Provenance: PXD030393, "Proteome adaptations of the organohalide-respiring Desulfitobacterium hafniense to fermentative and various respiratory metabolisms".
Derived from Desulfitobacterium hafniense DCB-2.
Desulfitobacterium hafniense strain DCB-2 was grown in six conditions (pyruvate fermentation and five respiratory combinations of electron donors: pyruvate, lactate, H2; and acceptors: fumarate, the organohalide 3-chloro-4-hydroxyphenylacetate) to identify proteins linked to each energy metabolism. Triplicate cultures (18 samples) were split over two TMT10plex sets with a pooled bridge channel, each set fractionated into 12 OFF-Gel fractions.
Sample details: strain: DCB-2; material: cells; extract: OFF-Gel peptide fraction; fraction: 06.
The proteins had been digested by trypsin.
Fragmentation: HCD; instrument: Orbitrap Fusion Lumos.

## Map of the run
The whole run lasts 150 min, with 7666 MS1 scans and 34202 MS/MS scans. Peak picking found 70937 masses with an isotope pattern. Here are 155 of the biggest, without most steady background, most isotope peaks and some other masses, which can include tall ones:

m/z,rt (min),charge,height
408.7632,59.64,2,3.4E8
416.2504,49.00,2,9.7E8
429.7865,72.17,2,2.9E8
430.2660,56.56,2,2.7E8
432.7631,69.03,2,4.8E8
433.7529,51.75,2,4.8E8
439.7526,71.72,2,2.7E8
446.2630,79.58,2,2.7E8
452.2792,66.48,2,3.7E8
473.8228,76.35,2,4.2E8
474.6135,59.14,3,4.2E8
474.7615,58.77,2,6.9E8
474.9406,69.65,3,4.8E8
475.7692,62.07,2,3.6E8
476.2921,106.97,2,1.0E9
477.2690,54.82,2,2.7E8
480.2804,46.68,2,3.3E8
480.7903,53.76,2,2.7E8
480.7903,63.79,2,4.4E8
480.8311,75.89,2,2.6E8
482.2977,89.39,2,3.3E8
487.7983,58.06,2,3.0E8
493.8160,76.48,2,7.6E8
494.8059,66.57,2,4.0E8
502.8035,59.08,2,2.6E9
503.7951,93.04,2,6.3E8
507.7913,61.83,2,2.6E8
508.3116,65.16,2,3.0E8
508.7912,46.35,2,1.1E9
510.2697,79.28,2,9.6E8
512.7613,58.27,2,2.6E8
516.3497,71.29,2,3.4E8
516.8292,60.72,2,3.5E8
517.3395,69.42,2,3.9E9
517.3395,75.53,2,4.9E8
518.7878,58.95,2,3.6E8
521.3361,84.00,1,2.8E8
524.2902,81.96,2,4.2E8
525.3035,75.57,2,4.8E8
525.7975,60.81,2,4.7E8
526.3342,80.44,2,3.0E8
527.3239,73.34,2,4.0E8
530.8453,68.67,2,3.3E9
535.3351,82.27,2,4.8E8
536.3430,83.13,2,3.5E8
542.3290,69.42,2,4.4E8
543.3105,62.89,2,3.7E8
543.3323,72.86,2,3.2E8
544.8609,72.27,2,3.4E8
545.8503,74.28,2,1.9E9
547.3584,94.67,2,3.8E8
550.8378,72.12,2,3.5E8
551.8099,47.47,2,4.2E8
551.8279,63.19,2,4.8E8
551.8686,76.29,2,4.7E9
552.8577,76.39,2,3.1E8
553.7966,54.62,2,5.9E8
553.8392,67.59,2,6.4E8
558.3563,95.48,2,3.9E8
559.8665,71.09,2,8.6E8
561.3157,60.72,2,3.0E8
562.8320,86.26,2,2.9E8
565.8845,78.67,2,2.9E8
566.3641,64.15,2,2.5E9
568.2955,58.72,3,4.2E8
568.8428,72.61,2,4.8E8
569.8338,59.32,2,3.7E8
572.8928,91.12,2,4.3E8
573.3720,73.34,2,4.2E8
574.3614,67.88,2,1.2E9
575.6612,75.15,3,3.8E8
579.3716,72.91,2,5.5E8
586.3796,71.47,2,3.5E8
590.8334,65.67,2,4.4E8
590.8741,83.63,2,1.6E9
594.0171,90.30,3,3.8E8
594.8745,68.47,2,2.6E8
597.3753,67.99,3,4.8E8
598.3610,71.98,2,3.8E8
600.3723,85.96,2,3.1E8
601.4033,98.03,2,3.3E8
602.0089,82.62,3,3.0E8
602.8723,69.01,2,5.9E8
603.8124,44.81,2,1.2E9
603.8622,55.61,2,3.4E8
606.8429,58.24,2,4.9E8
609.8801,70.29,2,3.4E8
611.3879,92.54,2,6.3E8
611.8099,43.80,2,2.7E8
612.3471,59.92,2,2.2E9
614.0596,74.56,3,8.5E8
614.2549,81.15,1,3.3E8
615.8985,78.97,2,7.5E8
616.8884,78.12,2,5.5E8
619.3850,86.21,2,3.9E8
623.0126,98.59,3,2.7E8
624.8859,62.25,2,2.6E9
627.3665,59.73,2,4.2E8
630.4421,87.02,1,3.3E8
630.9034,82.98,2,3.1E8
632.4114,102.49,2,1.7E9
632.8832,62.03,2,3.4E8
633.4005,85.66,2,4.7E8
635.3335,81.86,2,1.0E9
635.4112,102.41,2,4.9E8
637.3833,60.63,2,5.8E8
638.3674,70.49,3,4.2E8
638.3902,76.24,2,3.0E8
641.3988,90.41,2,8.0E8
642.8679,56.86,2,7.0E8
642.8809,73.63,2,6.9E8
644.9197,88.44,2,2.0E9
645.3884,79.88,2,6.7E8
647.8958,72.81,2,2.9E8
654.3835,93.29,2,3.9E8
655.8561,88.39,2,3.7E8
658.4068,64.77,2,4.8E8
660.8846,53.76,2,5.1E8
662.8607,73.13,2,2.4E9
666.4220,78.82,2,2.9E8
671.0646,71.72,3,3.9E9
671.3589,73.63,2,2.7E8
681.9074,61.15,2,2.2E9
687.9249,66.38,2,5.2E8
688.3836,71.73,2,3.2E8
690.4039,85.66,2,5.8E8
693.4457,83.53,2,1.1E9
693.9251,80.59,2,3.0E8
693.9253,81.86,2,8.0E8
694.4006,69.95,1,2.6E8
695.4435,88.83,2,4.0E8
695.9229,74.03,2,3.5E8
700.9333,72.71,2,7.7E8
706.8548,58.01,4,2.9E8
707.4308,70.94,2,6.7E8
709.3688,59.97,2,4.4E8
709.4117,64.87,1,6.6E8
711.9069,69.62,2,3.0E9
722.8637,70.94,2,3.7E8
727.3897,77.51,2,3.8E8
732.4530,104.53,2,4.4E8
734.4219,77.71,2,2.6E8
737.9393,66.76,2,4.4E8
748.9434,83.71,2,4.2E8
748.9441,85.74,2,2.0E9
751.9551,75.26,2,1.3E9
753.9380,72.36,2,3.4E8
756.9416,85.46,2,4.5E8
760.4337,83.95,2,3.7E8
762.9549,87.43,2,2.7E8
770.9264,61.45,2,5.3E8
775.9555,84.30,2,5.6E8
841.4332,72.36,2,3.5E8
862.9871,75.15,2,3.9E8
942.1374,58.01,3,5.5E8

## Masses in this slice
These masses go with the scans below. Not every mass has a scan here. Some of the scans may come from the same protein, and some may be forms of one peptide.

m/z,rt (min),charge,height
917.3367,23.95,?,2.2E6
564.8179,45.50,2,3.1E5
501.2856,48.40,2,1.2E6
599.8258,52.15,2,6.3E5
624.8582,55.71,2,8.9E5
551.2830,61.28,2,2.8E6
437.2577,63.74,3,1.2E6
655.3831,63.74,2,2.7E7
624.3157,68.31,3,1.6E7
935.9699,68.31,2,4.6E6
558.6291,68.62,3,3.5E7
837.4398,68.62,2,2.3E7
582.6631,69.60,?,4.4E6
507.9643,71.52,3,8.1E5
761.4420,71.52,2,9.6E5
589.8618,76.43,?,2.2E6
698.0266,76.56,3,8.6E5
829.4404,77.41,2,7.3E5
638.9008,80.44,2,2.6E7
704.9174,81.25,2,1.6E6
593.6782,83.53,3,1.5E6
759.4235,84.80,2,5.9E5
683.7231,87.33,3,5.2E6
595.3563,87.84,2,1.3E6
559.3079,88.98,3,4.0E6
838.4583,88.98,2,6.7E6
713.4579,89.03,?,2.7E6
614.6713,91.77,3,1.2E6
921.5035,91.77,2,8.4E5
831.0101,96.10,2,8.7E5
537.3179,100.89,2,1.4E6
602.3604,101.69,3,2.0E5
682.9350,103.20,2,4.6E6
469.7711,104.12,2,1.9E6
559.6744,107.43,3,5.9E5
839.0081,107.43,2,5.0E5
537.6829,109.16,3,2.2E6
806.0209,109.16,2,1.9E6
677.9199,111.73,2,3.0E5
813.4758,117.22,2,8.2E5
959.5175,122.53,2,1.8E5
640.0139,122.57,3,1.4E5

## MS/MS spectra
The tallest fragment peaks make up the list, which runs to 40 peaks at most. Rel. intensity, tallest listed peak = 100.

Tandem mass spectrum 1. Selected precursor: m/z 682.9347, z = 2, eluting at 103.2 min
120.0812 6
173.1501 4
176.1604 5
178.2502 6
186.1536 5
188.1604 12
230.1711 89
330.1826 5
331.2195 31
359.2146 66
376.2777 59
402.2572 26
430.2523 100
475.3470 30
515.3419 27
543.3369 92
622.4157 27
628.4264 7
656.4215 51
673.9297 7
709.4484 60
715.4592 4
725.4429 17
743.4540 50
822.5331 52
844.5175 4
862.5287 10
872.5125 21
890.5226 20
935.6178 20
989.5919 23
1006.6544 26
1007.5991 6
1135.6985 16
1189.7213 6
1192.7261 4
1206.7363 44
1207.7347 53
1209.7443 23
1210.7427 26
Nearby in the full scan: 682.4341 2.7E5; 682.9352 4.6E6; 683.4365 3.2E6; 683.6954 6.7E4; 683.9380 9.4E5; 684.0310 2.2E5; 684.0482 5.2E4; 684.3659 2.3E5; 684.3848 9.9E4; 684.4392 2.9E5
Rank 1: [+229.1629]-EAILSFVK[+229.1629], probability 0.99
Source protein: Agmatinase (Dhaf_0178, B8FZG3)
Identified fragments: y1 at 376.2777, y2 at 475.3470, y3 at 622.4157, y4 at 709.4484, y5 at 822.5331, y6 at 935.6178, y7 at 1006.6544, b1 at 359.2146, b2 at 430.2523, b3 at 543.3369, b4 at 656.4215, b5 at 743.4540, b6 at 890.5226, b7 at 989.5919, b5-H2O at 725.4429, b6-H2O at 872.5125, a1 at 331.2195, a2 at 402.2572, a3 at 515.3419, a4 at 628.4264, a5 at 715.4592, a6 at 862.5287, precursor-H2O 2+ at 673.9297, F immonium at 120.0812, intact tag at 230.1711

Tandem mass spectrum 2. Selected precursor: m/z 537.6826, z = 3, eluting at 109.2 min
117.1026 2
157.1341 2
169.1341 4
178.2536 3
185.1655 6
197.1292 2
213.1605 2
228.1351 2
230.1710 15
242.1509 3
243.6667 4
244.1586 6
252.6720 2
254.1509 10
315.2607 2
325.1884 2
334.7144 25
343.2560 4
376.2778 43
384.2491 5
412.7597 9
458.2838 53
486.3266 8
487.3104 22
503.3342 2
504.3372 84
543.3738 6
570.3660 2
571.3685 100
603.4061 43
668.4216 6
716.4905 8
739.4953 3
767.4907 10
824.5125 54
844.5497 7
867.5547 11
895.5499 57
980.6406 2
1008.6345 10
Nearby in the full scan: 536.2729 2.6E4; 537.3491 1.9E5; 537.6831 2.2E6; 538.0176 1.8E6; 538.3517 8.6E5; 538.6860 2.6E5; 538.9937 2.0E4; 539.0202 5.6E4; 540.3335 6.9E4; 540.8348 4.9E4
Rank 1: [+229.1629]-LDIPVGALVQK[+229.1629], probability 0.99
Source protein: Chaperone protein ClpB (clpB, B8FXB9)
Identified fragments: y1 at 376.2778, y2 at 504.3372, y2 2+ at 252.6720, y3 at 603.4061, y4 at 716.4905, y6 at 844.5497, b1 at 343.2560, b2 at 458.2838, b3 at 571.3685, b4 at 668.4216, b5 at 767.4907, b6 at 824.5125, b7 at 895.5499, b8 at 1008.6345, y2-H2O at 486.3266, y2-NH3 at 487.3104, y2-NH3 2+ at 244.1586, a1 at 315.2607, a3 at 543.3738, a5 at 739.4953, a7 at 867.5547, a8 at 980.6406, int(PV-CO) at 169.1341, int(LV-CO) at 185.1655, int(PV) at 197.1292, int(LV) at 213.1605, int(VQ) at 228.1351, int(GAL) at 242.1509, int(PVG) at 254.1509, int(PVGA) at 325.1884, intact tag at 230.1710

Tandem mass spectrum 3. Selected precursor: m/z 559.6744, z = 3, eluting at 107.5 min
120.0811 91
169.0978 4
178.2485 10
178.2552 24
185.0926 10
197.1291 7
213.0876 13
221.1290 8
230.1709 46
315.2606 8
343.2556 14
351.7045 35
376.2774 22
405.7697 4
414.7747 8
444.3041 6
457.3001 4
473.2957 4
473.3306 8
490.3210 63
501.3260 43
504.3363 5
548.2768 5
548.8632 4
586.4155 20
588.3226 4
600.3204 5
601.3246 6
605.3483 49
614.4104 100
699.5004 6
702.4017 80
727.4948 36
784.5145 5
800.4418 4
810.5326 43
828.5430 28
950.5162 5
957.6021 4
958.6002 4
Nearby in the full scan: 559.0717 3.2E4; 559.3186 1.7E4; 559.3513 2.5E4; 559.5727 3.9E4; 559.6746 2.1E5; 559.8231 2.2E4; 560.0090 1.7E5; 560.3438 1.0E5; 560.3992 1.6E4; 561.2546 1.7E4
Rank 1: [+229.1629]-ITGLITFPN[+0.9840]NK[+229.1629], probability 0.99
Source protein: Aldehyde oxidase and xanthine dehydrogenase molybdopterin binding (Dhaf_3146, B8G1B6)
Identified fragments: y1 at 376.2774, y2 at 490.3210, y3 at 605.3483, y4 at 702.4017, y4 2+ at 351.7045, y6 at 950.5162, b1 at 343.2556, b2 at 444.3041, b3 at 501.3260, b4 at 614.4104, b5 at 727.4948, b6 at 828.5430, y2-NH3 at 473.2957, y3-NH3 at 588.3226, b6-H2O at 810.5326, b7-H2O at 957.6021, a1 at 315.2606, a3 at 473.3306, a4 at 586.4155, a5 at 699.5004, int(PN[+0.9840]-CO) at 185.0926, int(PN[+0.9840]) at 213.0876, F immonium at 120.0811, intact tag at 230.1709, b7-H2O iso1 at 958.6002

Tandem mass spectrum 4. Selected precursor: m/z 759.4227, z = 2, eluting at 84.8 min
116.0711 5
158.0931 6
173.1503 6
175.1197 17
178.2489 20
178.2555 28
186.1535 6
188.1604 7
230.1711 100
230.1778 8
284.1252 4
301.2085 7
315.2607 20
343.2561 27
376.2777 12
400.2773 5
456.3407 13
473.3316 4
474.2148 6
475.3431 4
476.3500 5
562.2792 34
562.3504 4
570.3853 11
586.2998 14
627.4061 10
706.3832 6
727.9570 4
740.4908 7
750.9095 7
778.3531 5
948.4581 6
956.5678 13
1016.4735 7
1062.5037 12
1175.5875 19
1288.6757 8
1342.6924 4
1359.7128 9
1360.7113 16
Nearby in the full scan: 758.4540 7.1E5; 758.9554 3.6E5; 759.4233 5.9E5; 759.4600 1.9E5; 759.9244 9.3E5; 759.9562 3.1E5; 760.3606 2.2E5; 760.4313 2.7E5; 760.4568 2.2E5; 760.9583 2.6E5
Rank 1: [+229.1629]-IINGITDAC[+57.0215]GVR, probability 0.99
Source protein: Aldehyde oxidase and xanthine dehydrogenase molybdopterin binding (Dhaf_3146, B8G1B6)
Identified fragments: y1 at 175.1197, y5 at 562.2792, y7 at 778.3531, y9 at 948.4581, y10 at 1062.5037, y11 at 1175.5875, b1 at 343.2561, b2 at 456.3407, b3 at 570.3853, b4 at 627.4061, b5 at 740.4908, b7 at 956.5678, y1-NH3 at 158.0931, y4-NH3 at 474.2148, a1 at 315.2607, precursor-NH3 2+ at 750.9095, intact tag at 230.1711

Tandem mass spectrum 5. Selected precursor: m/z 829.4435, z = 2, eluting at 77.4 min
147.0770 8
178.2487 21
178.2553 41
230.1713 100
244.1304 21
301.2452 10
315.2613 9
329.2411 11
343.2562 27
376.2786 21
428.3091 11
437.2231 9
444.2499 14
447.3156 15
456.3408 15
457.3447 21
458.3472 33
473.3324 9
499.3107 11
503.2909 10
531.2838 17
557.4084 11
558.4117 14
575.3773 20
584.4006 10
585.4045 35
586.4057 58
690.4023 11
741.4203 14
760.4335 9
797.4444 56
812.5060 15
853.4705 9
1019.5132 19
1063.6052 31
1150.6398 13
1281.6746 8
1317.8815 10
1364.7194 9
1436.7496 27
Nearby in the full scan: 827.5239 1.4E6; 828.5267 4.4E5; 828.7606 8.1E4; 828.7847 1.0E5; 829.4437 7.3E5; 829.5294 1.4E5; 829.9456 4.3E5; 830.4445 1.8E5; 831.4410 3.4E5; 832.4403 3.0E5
Rank 1: [+229.1629]-M[+15.9949]MSPLYDQAK[+229.1629], probability 0.95; [+229.1629]-MM[+15.9949]SPLYDQAK[+229.1629], probability 0.05
Source protein: Cysteine desulfurase IscS (iscS, B8FQR1)
Identified fragments, taking the likeliest candidate: y1 at 376.2786, y2 at 447.3156, y3 at 575.3773, y4 at 690.4023, y5 at 853.4705, y7 at 1063.6052, y8 at 1150.6398, y9 at 1281.6746, b2-CH4SO at 444.2499, b3-CH4SO at 531.2838, b5-CH4SO at 741.4203, b7-CH4SO at 1019.5132, precursor-CH4SO 2+ at 797.4444, intact tag at 230.1713

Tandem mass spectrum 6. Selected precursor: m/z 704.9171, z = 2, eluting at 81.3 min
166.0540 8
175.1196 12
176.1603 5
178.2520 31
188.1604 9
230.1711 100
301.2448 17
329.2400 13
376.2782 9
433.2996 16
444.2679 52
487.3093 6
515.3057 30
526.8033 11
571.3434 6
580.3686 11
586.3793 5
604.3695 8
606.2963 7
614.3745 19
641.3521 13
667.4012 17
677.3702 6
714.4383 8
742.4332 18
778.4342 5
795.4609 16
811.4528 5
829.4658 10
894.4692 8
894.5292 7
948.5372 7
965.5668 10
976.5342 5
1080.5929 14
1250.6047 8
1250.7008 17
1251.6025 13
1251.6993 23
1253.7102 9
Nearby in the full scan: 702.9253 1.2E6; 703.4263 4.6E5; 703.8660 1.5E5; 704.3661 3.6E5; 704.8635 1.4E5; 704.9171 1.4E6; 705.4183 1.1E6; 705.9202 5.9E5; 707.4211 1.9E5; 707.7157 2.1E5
Rank 1: [+229.1629]-VDAVQSFGK[+229.1629], probability 0.99
Source protein: Cysteine desulfurase IscS (iscS, B8FQR1)
Identified fragments: y1 at 376.2782, y2 at 433.2996, y3 at 580.3686, y4 at 667.4012, y5 at 795.4609, y6 at 894.5292, y7 at 965.5668, y8 at 1080.5929, b1 at 329.2400, b2 at 444.2679, b3 at 515.3057, b4 at 614.3745, b5 at 742.4332, b6 at 829.4658, b7 at 976.5342, y5-NH3 at 778.4342, y7-NH3 at 948.5372, b6-H2O at 811.4528, a1 at 301.2448, a3 at 487.3093, a4 at 586.3793, a5 at 714.4383, intact tag at 230.1711

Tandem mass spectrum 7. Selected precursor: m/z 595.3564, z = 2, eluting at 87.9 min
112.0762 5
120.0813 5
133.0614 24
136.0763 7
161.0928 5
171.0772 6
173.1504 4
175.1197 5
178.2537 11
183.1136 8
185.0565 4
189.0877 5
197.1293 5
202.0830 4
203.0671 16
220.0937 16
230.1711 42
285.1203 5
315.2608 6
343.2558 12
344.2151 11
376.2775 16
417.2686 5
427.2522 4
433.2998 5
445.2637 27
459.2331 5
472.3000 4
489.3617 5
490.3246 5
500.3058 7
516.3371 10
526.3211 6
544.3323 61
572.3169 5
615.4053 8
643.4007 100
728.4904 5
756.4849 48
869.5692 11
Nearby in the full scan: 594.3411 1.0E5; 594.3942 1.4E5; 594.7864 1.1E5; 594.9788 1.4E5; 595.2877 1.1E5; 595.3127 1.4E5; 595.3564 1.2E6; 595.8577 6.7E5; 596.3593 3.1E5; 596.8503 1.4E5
Rank 1: [+229.1629]-NTVVILTSN, probability 0.99
Source protein: Chaperone protein ClpB (clpB, B8FXB9)
Identified fragments: y1 at 133.0614, y2 at 220.0937, b1 at 344.2151, b2 at 445.2637, b3 at 544.3323, b4 at 643.4007, b5 at 756.4849, b6 at 869.5692, y2-H2O at 202.0830, y2-NH3 at 203.0671, b2-H2O at 427.2522, b3-H2O at 526.3211, a2 at 417.2686, a3 at 516.3371, a4 at 615.4053, a5 at 728.4904, int(TS-CO) at 161.0928, int(TS-H2O) at 171.0772, int(TS) at 189.0877, intact tag at 230.1711

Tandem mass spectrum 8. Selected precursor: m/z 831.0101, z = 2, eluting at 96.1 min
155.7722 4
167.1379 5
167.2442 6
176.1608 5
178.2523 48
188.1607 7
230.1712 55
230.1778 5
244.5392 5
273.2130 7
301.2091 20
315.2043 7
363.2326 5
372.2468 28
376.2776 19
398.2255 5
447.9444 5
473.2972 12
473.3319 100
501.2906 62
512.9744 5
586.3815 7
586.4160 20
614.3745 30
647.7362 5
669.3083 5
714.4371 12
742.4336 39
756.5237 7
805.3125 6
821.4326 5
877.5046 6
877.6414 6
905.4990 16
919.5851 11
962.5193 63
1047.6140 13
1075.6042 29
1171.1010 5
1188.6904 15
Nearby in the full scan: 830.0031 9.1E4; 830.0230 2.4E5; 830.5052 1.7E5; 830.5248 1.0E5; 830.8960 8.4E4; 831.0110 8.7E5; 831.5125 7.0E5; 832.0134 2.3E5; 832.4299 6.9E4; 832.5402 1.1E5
Rank 1: [+229.1629]-AAELQYGILPK[+229.1629], probability 0.99
Source protein: Chaperone protein ClpB (clpB, B8FXB9)
Identified fragments: y1 at 376.2776, y2 at 473.3319, y3 at 586.4160, y5 at 756.5237, y6 at 919.5851, b1 at 301.2091, b2 at 372.2468, b3 at 501.2906, b4 at 614.3745, b5 at 742.4336, b6 at 905.4990, b7 at 962.5193, b8 at 1075.6042, b9 at 1188.6904, a1 at 273.2130, a3 at 473.2972, a4 at 586.3815, a5 at 714.4371, a6 at 877.5046, a8 at 1047.6140, intact tag at 230.1712

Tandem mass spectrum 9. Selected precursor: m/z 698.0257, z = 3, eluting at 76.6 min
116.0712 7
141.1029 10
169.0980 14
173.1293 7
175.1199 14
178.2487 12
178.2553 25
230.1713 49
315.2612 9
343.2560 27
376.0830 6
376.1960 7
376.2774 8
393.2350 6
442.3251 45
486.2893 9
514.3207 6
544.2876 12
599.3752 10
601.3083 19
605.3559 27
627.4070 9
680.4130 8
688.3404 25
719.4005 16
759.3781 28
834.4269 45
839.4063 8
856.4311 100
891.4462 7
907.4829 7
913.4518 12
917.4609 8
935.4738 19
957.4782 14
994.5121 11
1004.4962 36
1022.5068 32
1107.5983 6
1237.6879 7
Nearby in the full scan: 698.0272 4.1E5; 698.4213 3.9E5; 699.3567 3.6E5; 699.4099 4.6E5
Rank 1: [+229.1629]-LVM[+31.9898]NDTSITPASGPAGGSR, probability 0.90
Source protein: Aldehyde oxidase and xanthine dehydrogenase molybdopterin binding (Dhaf_3146, B8G1B6)
Identified fragments: y1 at 175.1199, y4 at 376.1960, y6 at 544.2876, y7 at 601.3083, y8 at 688.3404, y9 at 759.3781, y10 at 856.4311, y11 at 957.4782, b1 at 343.2560, b2 at 442.3251, b3 at 605.3559, b4 at 719.4005, b5 at 834.4269, b6 at 935.4738, b7 at 1022.5068, y10-NH3 at 839.4063, b6-H2O at 917.4609, b7-H2O at 1004.4962, a1 at 315.2612, a6 at 907.4829, a7 at 994.5121, int(PA-CO) at 141.1029, int(PA) at 169.0980, intact tag at 230.1713

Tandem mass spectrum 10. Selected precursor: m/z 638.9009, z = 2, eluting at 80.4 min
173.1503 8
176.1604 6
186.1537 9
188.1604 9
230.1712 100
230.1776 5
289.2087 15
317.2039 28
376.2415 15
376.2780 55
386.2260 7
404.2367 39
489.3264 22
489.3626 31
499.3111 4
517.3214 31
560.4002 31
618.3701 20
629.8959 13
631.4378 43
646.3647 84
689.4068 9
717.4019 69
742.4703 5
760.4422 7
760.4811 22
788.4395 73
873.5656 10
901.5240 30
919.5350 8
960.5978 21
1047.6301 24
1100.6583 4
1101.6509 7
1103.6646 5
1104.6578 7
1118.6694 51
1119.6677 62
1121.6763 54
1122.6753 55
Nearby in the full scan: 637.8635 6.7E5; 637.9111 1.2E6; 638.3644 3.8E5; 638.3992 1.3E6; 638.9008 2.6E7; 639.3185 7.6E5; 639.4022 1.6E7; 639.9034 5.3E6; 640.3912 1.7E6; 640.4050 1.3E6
Rank 1: [+229.1629]-SSLEAALK[+229.1629], probability 0.99
Source protein: Outer membrane efflux protein (Dhaf_4479, B8FWI2)
Identified fragments: y1 at 376.2780, y2 at 489.3626, y3 at 560.4002, y4 at 631.4378, y5 at 760.4811, y6 at 873.5656, y7 at 960.5978, b1 at 317.2039, b2 at 404.2367, b3 at 517.3214, b4 at 646.3647, b5 at 717.4019, b6 at 788.4395, b7 at 901.5240, y5-H2O at 742.4703, b2-H2O at 386.2260, b3-H2O at 499.3111, a1 at 289.2087, a2 at 376.2415, a3 at 489.3264, a4 at 618.3701, a5 at 689.4068, a6 at 760.4422, precursor-H2O 2+ at 629.8959, intact tag at 230.1712

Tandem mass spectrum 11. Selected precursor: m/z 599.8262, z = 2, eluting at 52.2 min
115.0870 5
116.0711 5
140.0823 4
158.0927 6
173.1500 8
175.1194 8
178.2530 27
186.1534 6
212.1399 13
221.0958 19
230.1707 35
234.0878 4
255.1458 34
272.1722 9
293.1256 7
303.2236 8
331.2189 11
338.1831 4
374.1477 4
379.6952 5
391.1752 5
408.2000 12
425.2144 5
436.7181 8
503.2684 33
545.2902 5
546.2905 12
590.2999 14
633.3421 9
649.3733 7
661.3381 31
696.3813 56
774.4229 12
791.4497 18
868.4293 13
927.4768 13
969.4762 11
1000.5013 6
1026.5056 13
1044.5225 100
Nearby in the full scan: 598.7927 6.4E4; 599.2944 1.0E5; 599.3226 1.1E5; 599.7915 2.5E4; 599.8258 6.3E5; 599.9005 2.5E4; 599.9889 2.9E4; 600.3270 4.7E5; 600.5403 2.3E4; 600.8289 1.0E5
Rank 1: [+229.1629]-TGDSAIH[+15.9949]PR, probability 0.90
Source protein: 3-chloro-4-hydroxyphenylacetate reductive dehalogenase (cprA, P81594)
Identified fragments: y1 at 175.1194, y2 at 272.1722, y6 at 696.3813, y8 at 868.4293, b1 at 331.2189, b3 at 503.2684, b4 at 590.2999, b5 at 661.3381, b6 at 774.4229, b7 at 927.4768, y1-NH3 at 158.0927, y2-NH3 at 255.1458, y3-NH3 at 408.2000, a1 at 303.2236, a5 at 633.3421, int(AIH[+15.9949]) at 338.1831, int(SAIH[+15.9949]) at 425.2144, intact tag at 230.1707

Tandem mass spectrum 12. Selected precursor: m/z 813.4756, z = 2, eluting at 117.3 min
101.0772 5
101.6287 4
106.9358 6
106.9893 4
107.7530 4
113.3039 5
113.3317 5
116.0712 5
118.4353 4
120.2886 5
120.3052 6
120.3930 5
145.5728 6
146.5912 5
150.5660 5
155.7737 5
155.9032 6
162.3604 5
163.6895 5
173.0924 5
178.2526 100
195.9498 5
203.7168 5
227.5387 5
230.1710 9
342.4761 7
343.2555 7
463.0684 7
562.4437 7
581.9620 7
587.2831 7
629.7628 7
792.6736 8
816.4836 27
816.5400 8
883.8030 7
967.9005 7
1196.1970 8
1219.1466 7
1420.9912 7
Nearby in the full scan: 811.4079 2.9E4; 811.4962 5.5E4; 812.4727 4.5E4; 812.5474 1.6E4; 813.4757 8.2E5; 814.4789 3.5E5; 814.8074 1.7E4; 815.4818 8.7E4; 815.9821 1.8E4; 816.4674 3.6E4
Rank 1: no peptide assigned

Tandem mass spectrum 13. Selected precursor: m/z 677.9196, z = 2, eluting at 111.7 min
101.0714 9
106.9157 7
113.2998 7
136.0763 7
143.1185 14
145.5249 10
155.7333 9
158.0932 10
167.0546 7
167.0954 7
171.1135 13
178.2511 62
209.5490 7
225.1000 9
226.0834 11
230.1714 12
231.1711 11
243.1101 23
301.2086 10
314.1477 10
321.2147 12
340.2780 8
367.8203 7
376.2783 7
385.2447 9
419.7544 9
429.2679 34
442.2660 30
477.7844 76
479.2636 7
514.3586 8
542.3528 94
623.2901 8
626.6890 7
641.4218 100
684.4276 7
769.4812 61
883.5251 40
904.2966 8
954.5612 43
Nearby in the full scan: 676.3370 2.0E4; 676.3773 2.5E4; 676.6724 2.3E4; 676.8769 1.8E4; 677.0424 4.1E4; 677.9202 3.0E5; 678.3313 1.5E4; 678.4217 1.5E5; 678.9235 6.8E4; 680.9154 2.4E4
Rank 1: [+229.1629]-AQLVQNAVAVL, probability 0.99
Source protein: Triosephosphate isomerase (tpiA, B8FXW1)
Identified fragments: y2 at 231.1711, b1 at 301.2086, b2 at 429.2679, b3 at 542.3528, b4 at 641.4218, b5 at 769.4812, b6 at 883.5251, b7 at 954.5612, a3 at 514.3586, int(AV-CO) at 143.1185, int(AV) at 171.1135, int(QN) at 243.1101, int(QNA) at 314.1477, Q immonium at 101.0714, intact tag at 230.1714

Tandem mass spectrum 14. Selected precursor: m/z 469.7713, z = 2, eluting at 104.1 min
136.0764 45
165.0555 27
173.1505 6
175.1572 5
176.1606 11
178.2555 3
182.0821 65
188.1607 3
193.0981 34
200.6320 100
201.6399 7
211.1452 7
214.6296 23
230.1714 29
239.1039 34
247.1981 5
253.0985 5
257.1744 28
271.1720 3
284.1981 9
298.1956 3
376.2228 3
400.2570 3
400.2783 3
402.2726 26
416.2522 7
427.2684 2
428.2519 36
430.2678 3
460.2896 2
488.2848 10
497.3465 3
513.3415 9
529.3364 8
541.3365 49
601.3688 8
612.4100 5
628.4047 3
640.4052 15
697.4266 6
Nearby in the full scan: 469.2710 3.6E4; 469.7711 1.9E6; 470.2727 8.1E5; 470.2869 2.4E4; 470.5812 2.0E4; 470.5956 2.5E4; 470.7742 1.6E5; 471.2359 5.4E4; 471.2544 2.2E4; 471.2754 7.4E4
Rank 1: unassigned

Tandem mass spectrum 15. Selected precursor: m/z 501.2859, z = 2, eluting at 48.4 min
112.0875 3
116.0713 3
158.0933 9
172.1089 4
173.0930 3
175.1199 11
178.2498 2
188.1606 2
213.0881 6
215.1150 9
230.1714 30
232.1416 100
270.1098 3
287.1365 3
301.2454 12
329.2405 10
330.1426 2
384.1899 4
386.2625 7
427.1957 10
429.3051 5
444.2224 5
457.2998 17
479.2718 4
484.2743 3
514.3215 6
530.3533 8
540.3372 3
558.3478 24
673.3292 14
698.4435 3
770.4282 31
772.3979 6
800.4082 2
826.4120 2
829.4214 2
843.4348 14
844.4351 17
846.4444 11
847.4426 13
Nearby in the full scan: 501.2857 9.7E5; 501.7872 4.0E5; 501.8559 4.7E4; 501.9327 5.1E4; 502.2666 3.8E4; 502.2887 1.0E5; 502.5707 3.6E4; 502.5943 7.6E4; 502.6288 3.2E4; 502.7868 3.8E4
Rank 1: [+229.1629]-VGATPDGR, probability 0.99
Source protein: Pyruvate formate-lyase (Dhaf_1246, B8G188)
Identified fragments: y1 at 175.1199, y2 at 232.1416, y4 at 444.2224, y7 at 673.3292, b1 at 329.2405, b2 at 386.2625, b3 at 457.2998, b4 at 558.3478, b6 at 770.4282, y1-NH3 at 158.0933, y2-NH3 at 215.1150, y3-NH3 at 330.1426, y4-NH3 at 427.1957, b4-H2O at 540.3372, a1 at 301.2454, a3 at 429.3051, a4 at 530.3533, int(AT) at 173.0930, int(PD) at 213.0881, int(PDG) at 270.1098, R-NH3 immonium at 112.0875, intact tag at 230.1714

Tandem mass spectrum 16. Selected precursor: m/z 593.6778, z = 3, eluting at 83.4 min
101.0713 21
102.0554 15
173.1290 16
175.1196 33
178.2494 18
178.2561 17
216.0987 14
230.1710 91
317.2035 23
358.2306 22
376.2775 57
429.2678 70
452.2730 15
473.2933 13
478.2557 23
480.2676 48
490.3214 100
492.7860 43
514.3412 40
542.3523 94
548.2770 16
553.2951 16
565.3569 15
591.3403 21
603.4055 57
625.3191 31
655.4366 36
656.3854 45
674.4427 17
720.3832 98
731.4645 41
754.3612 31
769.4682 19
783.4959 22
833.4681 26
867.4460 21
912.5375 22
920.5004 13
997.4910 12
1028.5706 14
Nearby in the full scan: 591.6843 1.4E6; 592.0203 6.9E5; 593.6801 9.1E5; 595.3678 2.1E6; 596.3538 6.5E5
Rank 1: [+229.1629]-M[+15.9949]TLELSQGALNK[+229.1629], probability 0.99
Source protein: Chaperone protein ClpB (clpB, B8FXB9)
Identified fragments: y1 at 376.2775, y2 at 490.3214, y3 at 603.4055, y4 at 674.4427, y5 at 731.4645, b2 at 478.2557, b3 at 591.3403, b4 at 720.3832, b5 at 833.4681, b6 at 920.5004, y2-NH3 at 473.2933, b4-CH4SO at 656.3854, b5-CH4SO at 769.4682, Q immonium at 101.0713, E immonium at 102.0554, intact tag at 230.1710

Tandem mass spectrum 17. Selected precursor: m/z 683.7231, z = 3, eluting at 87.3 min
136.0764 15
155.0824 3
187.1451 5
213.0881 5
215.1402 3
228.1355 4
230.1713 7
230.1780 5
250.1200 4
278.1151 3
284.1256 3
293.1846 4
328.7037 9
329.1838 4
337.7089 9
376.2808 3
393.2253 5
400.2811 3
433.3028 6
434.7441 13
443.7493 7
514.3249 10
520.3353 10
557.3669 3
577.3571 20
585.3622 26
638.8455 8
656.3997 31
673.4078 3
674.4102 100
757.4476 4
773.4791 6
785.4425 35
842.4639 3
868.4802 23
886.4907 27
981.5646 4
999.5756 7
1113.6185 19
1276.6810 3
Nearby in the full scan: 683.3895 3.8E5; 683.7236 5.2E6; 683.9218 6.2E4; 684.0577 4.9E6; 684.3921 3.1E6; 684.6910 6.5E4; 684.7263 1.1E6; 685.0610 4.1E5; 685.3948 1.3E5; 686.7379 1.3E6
Rank 1: [+229.1629]-VANAAETLNYVPGSGK[+229.1629], probability 0.99
Source protein: 3-chloro-4-hydroxyphenylacetate reductive dehalogenase (cprA, P81594)
Identified fragments: y1 at 376.2808, y2 at 433.3028, y3 at 520.3353, y4 at 577.3571, y5 at 674.4102, y5 2+ at 337.7089, y6 at 773.4791, b2 at 400.2811, b3 at 514.3249, b4 at 585.3622, b5 at 656.3997, b6 at 785.4425, b7 at 886.4907, b8 at 999.5756, b9 at 1113.6185, b10 at 1276.6810, y5-H2O 2+ at 328.7037, b7-H2O at 868.4802, b8-H2O at 981.5646, a4 at 557.3669, a6 at 757.4476, int(PG) at 155.0824, int(TL-CO) at 187.1451, int(TL) at 215.1402, int(LN) at 228.1355, int(NY-CO) at 250.1200, int(NY) at 278.1151, int(TLN) at 329.1838, Y immonium at 136.0764, intact tag at 230.1713

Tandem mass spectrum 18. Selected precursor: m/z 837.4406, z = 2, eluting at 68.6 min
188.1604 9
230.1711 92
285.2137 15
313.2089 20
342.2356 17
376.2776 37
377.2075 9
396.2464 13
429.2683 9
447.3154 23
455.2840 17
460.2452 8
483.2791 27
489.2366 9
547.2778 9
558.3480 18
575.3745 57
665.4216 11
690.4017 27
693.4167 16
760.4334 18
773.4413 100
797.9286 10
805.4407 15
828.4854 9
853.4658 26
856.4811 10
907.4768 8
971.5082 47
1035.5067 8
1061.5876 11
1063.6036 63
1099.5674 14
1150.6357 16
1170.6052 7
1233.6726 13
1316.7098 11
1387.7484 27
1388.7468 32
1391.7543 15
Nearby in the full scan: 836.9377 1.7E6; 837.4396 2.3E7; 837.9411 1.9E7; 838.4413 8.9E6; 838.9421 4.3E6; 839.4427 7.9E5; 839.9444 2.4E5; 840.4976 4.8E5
Against scan 5, this peptide measures about 15.99 Da heavier. The peaks in common include scan 5's y1, y2, y3, y4, y5, y7 and y8.
Rank 1: [+229.1629]-M[+15.9949]M[+15.9949]SPLYDQAK[+229.1629], probability 0.99
Source protein: Cysteine desulfurase IscS (iscS, B8FQR1)
Identified fragments: y1 at 376.2776, y2 at 447.3154, y3 at 575.3745, y4 at 690.4017, y5 at 853.4658, y7 at 1063.6036, y8 at 1150.6357, b1 at 377.2075, y3-NH3 at 558.3480, y9-CH4SO at 1233.6726, b2-CH4SO at 460.2452, b3-CH4SO at 547.2778, b7-CH4SO at 1035.5067, precursor-CH4SO 2+ at 805.4407, int(PLYD) at 489.2366, intact tag at 230.1711

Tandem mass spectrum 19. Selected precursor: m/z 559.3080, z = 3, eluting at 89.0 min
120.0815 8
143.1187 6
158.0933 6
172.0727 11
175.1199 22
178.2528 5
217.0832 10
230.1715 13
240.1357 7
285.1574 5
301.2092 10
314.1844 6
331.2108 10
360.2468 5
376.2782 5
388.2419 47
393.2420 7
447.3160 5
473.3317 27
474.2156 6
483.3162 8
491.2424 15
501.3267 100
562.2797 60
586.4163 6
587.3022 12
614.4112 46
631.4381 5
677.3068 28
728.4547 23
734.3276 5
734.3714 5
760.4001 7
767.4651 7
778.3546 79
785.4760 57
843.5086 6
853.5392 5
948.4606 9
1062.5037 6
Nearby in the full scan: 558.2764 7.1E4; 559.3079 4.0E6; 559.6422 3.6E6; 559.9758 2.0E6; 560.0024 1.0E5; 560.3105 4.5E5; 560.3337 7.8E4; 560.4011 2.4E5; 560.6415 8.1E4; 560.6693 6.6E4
Relative to scan 4, the neutral mass is about 158.07 Da heavier. The peaks in common include scan 4's y1, y5, y7, y9 and y10. Moved by the same mass: scan 4's b1 to 501.3267 (b3 here), b2 to 614.4112 (b4 here), b3 to 728.4547 (b5 here), b4 to 785.4760 (b6 here).
Rank 1: [+229.1629]-ASIINGITDAC[+57.0215]GVR, probability 0.99
Source protein: Aldehyde oxidase and xanthine dehydrogenase molybdopterin binding (Dhaf_3146, B8G1B6)
Identified fragments: y1 at 175.1199, y3 at 331.2108, y4 at 491.2424, y5 at 562.2797, y6 at 677.3068, y7 at 778.3546, y9 at 948.4606, y10 at 1062.5037, b1 at 301.2092, b2 at 388.2419, b3 at 501.3267, b4 at 614.4112, b5 at 728.4547, b6 at 785.4760, y1-NH3 at 158.0933, y3-NH3 at 314.1844, y4-NH3 at 474.2156, b3-H2O at 483.3162, b6-H2O at 767.4651, a2 at 360.2468, a3 at 473.3317, a4 at 586.4163, int(NG) at 172.0727, int(TD) at 217.0832, int(ING) at 285.1574, intact tag at 230.1715

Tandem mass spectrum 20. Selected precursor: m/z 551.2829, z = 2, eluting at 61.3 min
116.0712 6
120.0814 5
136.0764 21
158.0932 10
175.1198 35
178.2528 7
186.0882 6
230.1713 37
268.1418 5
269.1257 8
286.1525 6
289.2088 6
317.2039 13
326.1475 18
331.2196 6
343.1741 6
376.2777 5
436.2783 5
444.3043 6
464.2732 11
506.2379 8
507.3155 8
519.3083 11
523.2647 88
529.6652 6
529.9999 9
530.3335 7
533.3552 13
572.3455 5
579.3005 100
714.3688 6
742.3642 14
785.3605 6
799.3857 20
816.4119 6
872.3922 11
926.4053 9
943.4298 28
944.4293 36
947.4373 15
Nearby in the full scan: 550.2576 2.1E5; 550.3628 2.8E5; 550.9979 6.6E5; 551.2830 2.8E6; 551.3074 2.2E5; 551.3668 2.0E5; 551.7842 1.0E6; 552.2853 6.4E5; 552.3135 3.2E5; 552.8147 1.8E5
Rank 1: [+229.1629]-SFDYGQR, probability 0.99
Source protein: 7-cyano-7-deazaguanine synthase (queC, B8G1I4) (or a close relative)
Identified fragments: y1 at 175.1198, y4 at 523.2647, y6 at 785.3605, b1 at 317.2039, b2 at 464.2732, b3 at 579.3005, b4 at 742.3642, b5 at 799.3857, y1-NH3 at 158.0932, y2-NH3 at 286.1525, y3-NH3 at 343.1741, y4-NH3 at 506.2379, a1 at 289.2088, a2 at 436.2783, a4 at 714.3688, int(GQ) at 186.0882, F immonium at 120.0814, Y immonium at 136.0764, intact tag at 230.1713

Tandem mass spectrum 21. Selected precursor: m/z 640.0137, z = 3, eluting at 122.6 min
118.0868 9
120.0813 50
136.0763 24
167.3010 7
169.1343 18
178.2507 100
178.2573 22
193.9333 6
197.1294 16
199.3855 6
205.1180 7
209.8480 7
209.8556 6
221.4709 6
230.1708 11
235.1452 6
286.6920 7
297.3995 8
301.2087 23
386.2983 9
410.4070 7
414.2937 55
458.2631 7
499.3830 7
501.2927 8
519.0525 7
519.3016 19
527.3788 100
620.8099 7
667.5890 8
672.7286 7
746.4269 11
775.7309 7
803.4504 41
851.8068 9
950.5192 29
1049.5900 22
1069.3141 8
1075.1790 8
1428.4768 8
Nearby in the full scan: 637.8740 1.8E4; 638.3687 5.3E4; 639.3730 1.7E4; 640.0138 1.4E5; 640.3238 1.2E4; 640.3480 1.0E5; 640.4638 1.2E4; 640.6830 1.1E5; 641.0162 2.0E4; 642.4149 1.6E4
Rank 1: [+229.1629]-TSTLGGGFVYFTPVGSV, probability 0.99
Source protein: Peptidase C39-like domain-containing protein (Dhaf_4029, B8FT23)
Identified fragments: y1 at 118.0868, y2 at 205.1180, y5 at 458.2631, b3 at 519.3016, b6 at 746.4269, b7 at 803.4504, b8 at 950.5192, b9 at 1049.5900, b3-H2O at 501.2927, F immonium at 120.0813, Y immonium at 136.0763, intact tag at 230.1708

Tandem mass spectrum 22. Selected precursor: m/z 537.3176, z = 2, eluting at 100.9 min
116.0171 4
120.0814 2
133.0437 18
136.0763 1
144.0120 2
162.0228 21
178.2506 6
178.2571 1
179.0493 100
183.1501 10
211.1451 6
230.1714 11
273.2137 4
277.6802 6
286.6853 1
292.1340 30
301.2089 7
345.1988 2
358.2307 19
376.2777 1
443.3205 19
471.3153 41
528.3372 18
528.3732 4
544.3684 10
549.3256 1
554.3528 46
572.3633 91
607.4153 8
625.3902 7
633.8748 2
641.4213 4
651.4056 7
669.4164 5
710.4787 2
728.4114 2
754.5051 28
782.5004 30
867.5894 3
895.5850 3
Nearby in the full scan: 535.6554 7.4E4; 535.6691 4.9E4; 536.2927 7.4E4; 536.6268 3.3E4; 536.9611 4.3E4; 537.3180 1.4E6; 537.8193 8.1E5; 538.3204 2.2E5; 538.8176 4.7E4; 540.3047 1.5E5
Rank 1: [+229.1629]-AGLTPILC[+57.0215], probability 0.99
Source protein: Triosephosphate isomerase (tpiA, B8FXW1)
Identified fragments: y1 at 179.0493, y2 at 292.1340, b1 at 301.2089, b2 at 358.2307, b3 at 471.3153, b4 at 572.3633, b5 at 669.4164, b6 at 782.5004, b7 at 895.5850, b4-H2O at 554.3528, b5-H2O at 651.4056, a1 at 273.2137, a3 at 443.3205, a4 at 544.3684, a5 at 641.4213, a6 at 754.5051, a7 at 867.5894, int(PI-CO) at 183.1501, int(PI) at 211.1451, C(cam) immonium at 133.0437, intact tag at 230.1714

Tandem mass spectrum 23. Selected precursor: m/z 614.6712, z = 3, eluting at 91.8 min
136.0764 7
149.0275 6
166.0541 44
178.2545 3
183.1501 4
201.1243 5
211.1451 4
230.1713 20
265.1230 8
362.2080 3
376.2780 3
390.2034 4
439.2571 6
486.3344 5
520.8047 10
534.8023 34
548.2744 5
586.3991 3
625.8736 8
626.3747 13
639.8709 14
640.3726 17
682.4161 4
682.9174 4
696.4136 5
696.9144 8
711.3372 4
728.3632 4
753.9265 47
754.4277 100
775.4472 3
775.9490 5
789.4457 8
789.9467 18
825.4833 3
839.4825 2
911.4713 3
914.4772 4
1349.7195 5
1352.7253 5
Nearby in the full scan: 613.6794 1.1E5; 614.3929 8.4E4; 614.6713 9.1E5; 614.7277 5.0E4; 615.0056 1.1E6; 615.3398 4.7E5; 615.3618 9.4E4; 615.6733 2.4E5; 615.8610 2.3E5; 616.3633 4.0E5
Rank 1: [+229.1629]-C[+57.0215]TGYK[+229.1629]PLIDAVM[+15.9949], probability 0.99
Source protein: Aldehyde oxidase and xanthine dehydrogenase molybdopterin binding (Dhaf_3146, B8G1B6)
Identified fragments: y1 at 166.0541, y2 at 265.1230, b1 at 390.2034, b3 at 548.2744, b4 at 711.3372, b5 2+ at 534.8023, b7 2+ at 639.8709, b8 2+ at 696.4136, b9 2+ at 753.9265, b10 2+ at 789.4457, y2-CH4SO at 201.1243, a1 at 362.2080, int(PLID) at 439.2571, Y immonium at 136.0764, intact tag at 230.1713, b7 2+ iso1 at 640.3726, b8 2+ iso1 at 696.9144

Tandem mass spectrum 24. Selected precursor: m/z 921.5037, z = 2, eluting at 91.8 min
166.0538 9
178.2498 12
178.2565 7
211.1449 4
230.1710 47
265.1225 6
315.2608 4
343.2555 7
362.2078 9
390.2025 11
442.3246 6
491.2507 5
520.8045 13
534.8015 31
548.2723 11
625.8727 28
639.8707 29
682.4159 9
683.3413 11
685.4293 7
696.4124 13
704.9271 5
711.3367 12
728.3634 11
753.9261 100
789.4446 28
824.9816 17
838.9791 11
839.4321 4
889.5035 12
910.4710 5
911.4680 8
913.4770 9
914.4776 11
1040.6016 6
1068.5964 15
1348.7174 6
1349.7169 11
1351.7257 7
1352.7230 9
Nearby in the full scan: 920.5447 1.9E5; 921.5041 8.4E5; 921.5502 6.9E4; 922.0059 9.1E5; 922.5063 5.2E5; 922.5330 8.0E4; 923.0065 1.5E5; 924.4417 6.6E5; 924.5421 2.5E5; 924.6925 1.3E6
Same neutral mass as scan 23, at another charge and at about the same time. Recurring here: that scan's b3, b4, b7 2+, b8 2+, b9 2+, b10 2+, y1 and y2.
Rank 1: [+229.1629]-C[+57.0215]TGYK[+229.1629]PLIDAVM[+15.9949], probability 0.99
Source protein: Aldehyde oxidase and xanthine dehydrogenase molybdopterin binding (Dhaf_3146, B8G1B6)
Identified fragments: y1 at 166.0538, y2 at 265.1225, b1 at 390.2025, b2 at 491.2507, b3 at 548.2723, b4 at 711.3367, b5 at 1068.5964, b7 2+ at 639.8707, b8 2+ at 696.4124, b9 2+ at 753.9261, b10 2+ at 789.4446, b11 2+ at 838.9791, a1 at 362.2078, a4 at 683.3413, a5 at 1040.6016, precursor-CH4SO 2+ at 889.5035, int(PL) at 211.1449, intact tag at 230.1710

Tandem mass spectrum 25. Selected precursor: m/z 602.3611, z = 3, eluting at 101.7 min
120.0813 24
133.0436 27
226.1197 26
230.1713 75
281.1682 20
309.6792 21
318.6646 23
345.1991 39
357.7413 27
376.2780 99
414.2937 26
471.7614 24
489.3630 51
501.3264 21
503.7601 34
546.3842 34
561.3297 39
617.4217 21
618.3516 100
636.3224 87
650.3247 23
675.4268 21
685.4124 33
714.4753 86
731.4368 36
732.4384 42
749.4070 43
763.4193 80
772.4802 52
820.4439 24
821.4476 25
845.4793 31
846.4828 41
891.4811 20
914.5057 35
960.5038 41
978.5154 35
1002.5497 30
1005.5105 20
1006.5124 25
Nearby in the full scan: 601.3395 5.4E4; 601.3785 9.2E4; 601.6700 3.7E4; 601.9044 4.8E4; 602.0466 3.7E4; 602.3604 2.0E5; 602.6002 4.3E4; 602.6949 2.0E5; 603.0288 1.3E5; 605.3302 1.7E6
Rank 1: [+229.1629]-N[+0.9840]YQLAASLPQLK[+229.1629], probability 0.98
Source protein: 2-dehydropantoate 2-reductase (Dhaf_0294, B8G0U3)
Identified fragments: y1 at 376.2780, y2 at 489.3630, y3 at 617.4217, y4 at 714.4753, y4 2+ at 357.7413, b1 at 345.1991, b3 at 636.3224, b4 at 749.4070, b5 at 820.4439, b6 at 891.4811, b7 at 978.5154, b7-H2O at 960.5038, intact tag at 230.1713, b5 iso1 at 821.4476

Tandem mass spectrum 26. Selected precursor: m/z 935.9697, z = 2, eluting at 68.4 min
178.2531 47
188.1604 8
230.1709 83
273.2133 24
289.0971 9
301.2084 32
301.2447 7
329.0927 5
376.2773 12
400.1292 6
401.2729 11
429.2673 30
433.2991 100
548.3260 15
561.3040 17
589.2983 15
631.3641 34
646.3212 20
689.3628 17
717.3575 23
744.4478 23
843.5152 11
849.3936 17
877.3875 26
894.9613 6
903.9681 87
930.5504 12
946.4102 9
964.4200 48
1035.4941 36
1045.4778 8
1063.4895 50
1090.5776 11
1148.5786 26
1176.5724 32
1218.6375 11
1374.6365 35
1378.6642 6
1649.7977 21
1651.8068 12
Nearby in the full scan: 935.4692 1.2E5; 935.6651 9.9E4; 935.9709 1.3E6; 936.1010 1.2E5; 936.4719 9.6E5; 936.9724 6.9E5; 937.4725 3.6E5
Rank 1: [+229.1629]-AQC[+57.0215]GAC[+57.0215]SVIM[+15.9949]DGK[+229.1629], probability 0.99
Source protein: Aldehyde oxidase and xanthine dehydrogenase molybdopterin binding (Dhaf_3146, B8G1B6)
Identified fragments: y1 at 376.2773, y2 at 433.2991, y3 at 548.3260, b1 at 301.2084, b2 at 429.2673, b3 at 589.2983, b4 at 646.3212, b5 at 717.3575, b6 at 877.3875, b7 at 964.4200, b8 at 1063.4895, b9 at 1176.5724, y4-CH4SO at 631.3641, y5-CH4SO at 744.4478, y6-CH4SO at 843.5152, y7-CH4SO at 930.5504, y8-CH4SO at 1090.5776, y10-CH4SO at 1218.6375, y11-CH4SO at 1378.6642, b7-H2O at 946.4102, b8-H2O at 1045.4778, b11-CH4SO at 1374.6365, a1 at 273.2133, a2 at 401.2729, a3 at 561.3040, a5 at 689.3628, a6 at 849.3936, a8 at 1035.4941, a9 at 1148.5786, precursor-CH4SO 2+ at 903.9681, int(QC[+57.0215]) at 289.0971, intact tag at 230.1709

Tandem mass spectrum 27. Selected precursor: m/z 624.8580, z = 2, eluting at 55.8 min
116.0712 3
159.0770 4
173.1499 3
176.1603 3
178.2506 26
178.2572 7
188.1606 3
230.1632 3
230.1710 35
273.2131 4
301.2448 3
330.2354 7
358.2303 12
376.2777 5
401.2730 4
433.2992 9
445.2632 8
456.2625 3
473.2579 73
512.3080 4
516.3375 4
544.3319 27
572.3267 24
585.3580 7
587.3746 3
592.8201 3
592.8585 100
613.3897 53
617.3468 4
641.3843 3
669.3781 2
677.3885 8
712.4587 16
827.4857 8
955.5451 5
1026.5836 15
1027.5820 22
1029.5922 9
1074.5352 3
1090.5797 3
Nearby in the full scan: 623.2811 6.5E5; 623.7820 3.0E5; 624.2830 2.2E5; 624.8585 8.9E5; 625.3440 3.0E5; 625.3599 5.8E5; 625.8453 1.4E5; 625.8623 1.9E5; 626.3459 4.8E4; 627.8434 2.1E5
Rank 1: [+229.1629]-QDVPM[+15.9949]GK[+229.1629], probability 0.99
Source protein: Transcriptional regulator, TetR family (Dhaf_3295, B8G2G3)
Identified fragments: y1 at 376.2777, y2 at 433.2992, y4 at 677.3885, b1 at 358.2303, b2 at 473.2579, b3 at 572.3267, b4 at 669.3781, y3-CH4SO at 516.3375, y4-CH4SO at 613.3897, y5-CH4SO at 712.4587, y6-CH4SO at 827.4857, a1 at 330.2354, a2 at 445.2632, a3 at 544.3319, a4 at 641.3843, precursor-CH4SO 2+ at 592.8585, intact tag at 230.1710

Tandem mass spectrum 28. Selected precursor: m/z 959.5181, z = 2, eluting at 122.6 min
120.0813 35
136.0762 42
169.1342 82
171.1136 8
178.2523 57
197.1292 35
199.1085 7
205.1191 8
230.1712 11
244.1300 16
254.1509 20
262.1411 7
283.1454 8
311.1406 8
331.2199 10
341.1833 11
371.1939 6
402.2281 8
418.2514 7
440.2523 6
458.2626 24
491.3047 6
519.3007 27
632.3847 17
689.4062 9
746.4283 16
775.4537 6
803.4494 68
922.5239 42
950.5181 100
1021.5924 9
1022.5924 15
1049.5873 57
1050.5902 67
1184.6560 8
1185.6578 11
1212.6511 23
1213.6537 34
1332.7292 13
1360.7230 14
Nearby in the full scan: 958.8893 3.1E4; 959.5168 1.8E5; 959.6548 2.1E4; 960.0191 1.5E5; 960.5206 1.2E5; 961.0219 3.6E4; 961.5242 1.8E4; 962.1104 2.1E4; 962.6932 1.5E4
Same neutral mass as scan 21, in a different charge state and at about the same time. The peaks in common include scan 21's b3, b6, b7, b8, b9, y2 and y5.
Rank 1: [+229.1629]-TSTLGGGFVYFTPVGSV, probability 0.99
Source protein: Peptidase C39-like domain-containing protein (Dhaf_4029, B8FT23)
Identified fragments: y2 at 205.1191, y3 at 262.1411, y5 at 458.2626, b1 at 331.2199, b2 at 418.2514, b3 at 519.3007, b4 at 632.3847, b5 at 689.4062, b6 at 746.4283, b7 at 803.4494, b8 at 950.5181, b9 at 1049.5873, b10 at 1212.6511, y3-H2O at 244.1300, y5-H2O at 440.2523, a3 at 491.3047, a7 at 775.4537, a8 at 922.5239, a9 at 1021.5924, a10 at 1184.6560, int(PV-CO) at 169.1342, int(LG) at 171.1136, int(PV) at 197.1292, int(TP) at 199.1085, int(PVG) at 254.1509, int(YF-CO) at 283.1454, int(YF) at 311.1406, int(PVGS) at 341.1833, F immonium at 120.0813, Y immonium at 136.0762, intact tag at 230.1712, b9 iso1 at 1050.5902, a10 iso1 at 1185.6578, b10 iso1 at 1213.6537

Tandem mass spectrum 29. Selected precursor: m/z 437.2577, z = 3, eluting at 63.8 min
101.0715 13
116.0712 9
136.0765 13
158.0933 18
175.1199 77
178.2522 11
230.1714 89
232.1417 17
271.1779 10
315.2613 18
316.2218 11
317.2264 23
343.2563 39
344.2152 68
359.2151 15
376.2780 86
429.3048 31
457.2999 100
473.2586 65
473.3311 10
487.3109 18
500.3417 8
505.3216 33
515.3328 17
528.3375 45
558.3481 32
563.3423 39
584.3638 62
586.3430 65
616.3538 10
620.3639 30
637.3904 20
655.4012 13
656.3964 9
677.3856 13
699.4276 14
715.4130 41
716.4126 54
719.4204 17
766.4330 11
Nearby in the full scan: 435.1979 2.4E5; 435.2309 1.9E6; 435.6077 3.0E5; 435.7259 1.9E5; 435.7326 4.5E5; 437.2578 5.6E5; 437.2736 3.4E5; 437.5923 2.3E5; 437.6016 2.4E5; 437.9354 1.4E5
Rank 1: [+229.1629]-IYGGGQEK[+229.1629], probability 0.99
Source protein: Cysteine desulfurase IscS (iscS, B8FQR1)
Identified fragments: y1 at 376.2780, y2 at 505.3216, b1 at 343.2563, b3 at 563.3423, b4 at 620.3639, b5 at 677.3856, y2-H2O at 487.3109, y3-NH3 at 616.3538, a1 at 315.2613, Q immonium at 101.0715, Y immonium at 136.0765, intact tag at 230.1714

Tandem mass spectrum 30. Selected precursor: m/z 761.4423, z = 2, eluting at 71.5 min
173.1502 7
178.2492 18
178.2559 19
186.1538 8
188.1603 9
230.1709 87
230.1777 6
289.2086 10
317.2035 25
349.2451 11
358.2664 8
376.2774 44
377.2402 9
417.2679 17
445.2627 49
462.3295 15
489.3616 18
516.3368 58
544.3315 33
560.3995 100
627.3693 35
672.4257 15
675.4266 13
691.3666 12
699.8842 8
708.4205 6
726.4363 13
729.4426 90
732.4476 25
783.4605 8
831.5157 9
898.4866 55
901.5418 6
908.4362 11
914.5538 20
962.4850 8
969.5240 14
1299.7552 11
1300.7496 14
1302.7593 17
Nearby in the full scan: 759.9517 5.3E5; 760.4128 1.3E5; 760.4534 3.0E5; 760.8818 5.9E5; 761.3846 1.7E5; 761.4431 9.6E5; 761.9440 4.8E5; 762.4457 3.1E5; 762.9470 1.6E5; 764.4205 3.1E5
Rank 1: [+229.1629]-SQVM[+15.9949]VGN[+0.9840]AIK[+229.1629], probability 0.99
Source protein: Aldehyde oxidase and xanthine dehydrogenase molybdopterin binding (Dhaf_3146, B8G1B6)
Identified fragments: y1 at 376.2774, y2 at 489.3616, y3 at 560.3995, y4 at 675.4266, y5 at 732.4476, y6 at 831.5157, b1 at 317.2035, b2 at 445.2627, b3 at 544.3315, b4 at 691.3666, b7 at 962.4850, y1-H2O at 358.2664, y7-CH4SO at 914.5538, b4-CH4SO at 627.3693, b5-CH4SO at 726.4363, b6-CH4SO at 783.4605, b7-CH4SO at 898.4866, b8-CH4SO at 969.5240, a1 at 289.2086, a2 at 417.2679, a3 at 516.3368, precursor-CH4SO 2+ at 729.4426, intact tag at 230.1709

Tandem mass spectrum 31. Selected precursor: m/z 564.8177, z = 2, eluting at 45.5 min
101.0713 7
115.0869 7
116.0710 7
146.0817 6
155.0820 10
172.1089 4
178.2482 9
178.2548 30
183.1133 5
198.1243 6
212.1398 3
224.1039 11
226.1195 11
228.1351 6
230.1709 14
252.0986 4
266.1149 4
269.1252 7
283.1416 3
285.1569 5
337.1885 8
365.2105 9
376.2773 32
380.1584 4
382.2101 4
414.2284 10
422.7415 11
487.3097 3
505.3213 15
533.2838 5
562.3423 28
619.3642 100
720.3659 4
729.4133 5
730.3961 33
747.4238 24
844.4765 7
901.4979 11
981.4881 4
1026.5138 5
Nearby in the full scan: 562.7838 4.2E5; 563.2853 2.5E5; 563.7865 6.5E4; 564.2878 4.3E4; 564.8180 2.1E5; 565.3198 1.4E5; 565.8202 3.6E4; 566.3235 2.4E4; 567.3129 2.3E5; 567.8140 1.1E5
Rank 1: LNGPQGGEK[+229.1629], probability 0.99
Source protein: Cysteine desulfurase IscS (iscS, B8FQR1)
Identified fragments: y1 at 376.2773, y2 at 505.3213, y3 at 562.3423, y4 at 619.3642, y5 at 747.4238, y6 at 844.4765, y6 2+ at 422.7415, y7 at 901.4979, b2 at 228.1351, b3 at 285.1569, b4 at 382.2101, y2-H2O at 487.3097, y5-H2O at 729.4133, y5-NH3 at 730.3961, y5-H2O 2+ at 365.2105, y6-NH3 2+ at 414.2284, int(GP) at 155.0820, int(PQ-CO) at 198.1243, int(PQ) at 226.1195, int(NGP) at 269.1252, int(GPQ) at 283.1416, Q immonium at 101.0713, intact tag at 230.1709

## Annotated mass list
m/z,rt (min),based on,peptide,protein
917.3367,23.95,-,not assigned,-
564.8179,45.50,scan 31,LNGPQGGEK[+229.1629],iscS
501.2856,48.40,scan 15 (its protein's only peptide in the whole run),[+229.1629]-VGATPDGR,Pyruvate formate-lyase (B8G188) (rests on one peptide)
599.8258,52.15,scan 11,[+229.1629]-TGDSAIH[+15.9949]PR,cprA
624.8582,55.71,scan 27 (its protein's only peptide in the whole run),[+229.1629]-QDVPM[+15.9949]GK[+229.1629],"Transcriptional regulator, TetR family (B8G2G3) (rests on one peptide)"
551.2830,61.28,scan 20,[+229.1629]-SFDYGQR,queC (or a close relative)
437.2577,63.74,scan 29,[+229.1629]-IYGGGQEK[+229.1629],iscS
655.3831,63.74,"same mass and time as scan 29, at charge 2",[+229.1629]-IYGGGQEK[+229.1629],iscS
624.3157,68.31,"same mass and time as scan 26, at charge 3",[+229.1629]-AQC[+57.0215]GAC[+57.0215]SVIM[+15.9949]DGK[+229.1629],Aldehyde oxidase and xanthine dehydrogenase molybdopterin binding (B8G1B6)
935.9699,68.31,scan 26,[+229.1629]-AQC[+57.0215]GAC[+57.0215]SVIM[+15.9949]DGK[+229.1629],Aldehyde oxidase and xanthine dehydrogenase molybdopterin binding (B8G1B6)
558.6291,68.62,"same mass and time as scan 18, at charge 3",[+229.1629]-M[+15.9949]M[+15.9949]SPLYDQAK[+229.1629],iscS
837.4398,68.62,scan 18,[+229.1629]-M[+15.9949]M[+15.9949]SPLYDQAK[+229.1629],iscS
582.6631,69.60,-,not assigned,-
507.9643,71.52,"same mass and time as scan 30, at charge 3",[+229.1629]-SQVM[+15.9949]VGN[+0.9840]AIK[+229.1629],Aldehyde oxidase and xanthine dehydrogenase molybdopterin binding (B8G1B6)
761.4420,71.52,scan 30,[+229.1629]-SQVM[+15.9949]VGN[+0.9840]AIK[+229.1629],Aldehyde oxidase and xanthine dehydrogenase molybdopterin binding (B8G1B6)
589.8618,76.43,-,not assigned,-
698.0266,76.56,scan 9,[+229.1629]-LVM[+31.9898]NDTSITPASGPAGGSR,Aldehyde oxidase and xanthine dehydrogenase molybdopterin binding (B8G1B6)
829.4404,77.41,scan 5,[+229.1629]-M[+15.9949]MSPLYDQAK[+229.1629] (site uncertain),iscS
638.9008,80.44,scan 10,[+229.1629]-SSLEAALK[+229.1629],Outer membrane efflux protein (B8FWI2)
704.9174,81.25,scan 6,[+229.1629]-VDAVQSFGK[+229.1629],iscS
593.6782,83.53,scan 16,[+229.1629]-M[+15.9949]TLELSQGALNK[+229.1629],clpB
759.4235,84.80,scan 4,[+229.1629]-IINGITDAC[+57.0215]GVR,Aldehyde oxidase and xanthine dehydrogenase molybdopterin binding (B8G1B6)
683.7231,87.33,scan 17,[+229.1629]-VANAAETLNYVPGSGK[+229.1629],cprA
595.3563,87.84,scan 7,[+229.1629]-NTVVILTSN,clpB
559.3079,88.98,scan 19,[+229.1629]-ASIINGITDAC[+57.0215]GVR,Aldehyde oxidase and xanthine dehydrogenase molybdopterin binding (B8G1B6)
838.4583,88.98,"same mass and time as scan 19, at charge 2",[+229.1629]-ASIINGITDAC[+57.0215]GVR,Aldehyde oxidase and xanthine dehydrogenase molybdopterin binding (B8G1B6)
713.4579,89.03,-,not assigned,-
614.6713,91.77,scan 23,[+229.1629]-C[+57.0215]TGYK[+229.1629]PLIDAVM[+15.9949],Aldehyde oxidase and xanthine dehydrogenase molybdopterin binding (B8G1B6)
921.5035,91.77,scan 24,[+229.1629]-C[+57.0215]TGYK[+229.1629]PLIDAVM[+15.9949],Aldehyde oxidase and xanthine dehydrogenase molybdopterin binding (B8G1B6)
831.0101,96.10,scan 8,[+229.1629]-AAELQYGILPK[+229.1629],clpB
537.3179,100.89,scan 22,[+229.1629]-AGLTPILC[+57.0215],tpiA
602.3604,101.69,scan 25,[+229.1629]-N[+0.9840]YQLAASLPQLK[+229.1629],2-dehydropantoate 2-reductase (B8G0U3)
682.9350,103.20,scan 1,[+229.1629]-EAILSFVK[+229.1629],Agmatinase (B8FZG3)
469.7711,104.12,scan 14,not assigned,-
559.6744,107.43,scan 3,[+229.1629]-ITGLITFPN[+0.9840]NK[+229.1629],Aldehyde oxidase and xanthine dehydrogenase molybdopterin binding (B8G1B6)
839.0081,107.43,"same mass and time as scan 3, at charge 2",[+229.1629]-ITGLITFPN[+0.9840]NK[+229.1629],Aldehyde oxidase and xanthine dehydrogenase molybdopterin binding (B8G1B6)
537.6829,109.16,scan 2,[+229.1629]-LDIPVGALVQK[+229.1629],clpB
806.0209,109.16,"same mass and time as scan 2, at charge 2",[+229.1629]-LDIPVGALVQK[+229.1629],clpB
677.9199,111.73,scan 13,[+229.1629]-AQLVQNAVAVL,tpiA
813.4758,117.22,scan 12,not assigned,-
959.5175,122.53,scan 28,[+229.1629]-TSTLGGGFVYFTPVGSV,Peptidase C39-like domain-containing protein (B8FT23)
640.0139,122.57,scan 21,[+229.1629]-TSTLGGGFVYFTPVGSV,Peptidase C39-like domain-containing protein (B8FT23)

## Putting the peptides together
- Scans 2, 7, 8 and 16: 4 peptides of Chaperone protein ClpB (clpB, B8FXB9). These scans cover residues 55-65, 500-510, 714-722 and 795-806 of its 864 residues.
- Scans 3, 4, 9, 19, 23, 24, 26 and 30: 7 peptides of Aldehyde oxidase and xanthine dehydrogenase molybdopterin binding (Dhaf_3146, B8G1B6). These scans cover residues 43-55, 139-150, 251-261, 681-709 and 878-891 of its 910 residues.
- Scans 5, 6, 18, 29 and 31: 4 peptides of Cysteine desulfurase IscS (iscS, B8FQR1). These scans cover residues 175-183, 224-231, 284-292 and 381-390 of its 400 residues.
- Scans 11 and 17: 2 peptides of 3-chloro-4-hydroxyphenylacetate reductive dehalogenase (cprA, P81594). These scans cover residues 39-54 and 292-300 of its 445 residues.
- Scans 13 and 22: 2 peptides of Triosephosphate isomerase (tpiA, B8FXW1). These scans cover residues 121-128 and 245-255 of its 255 residues.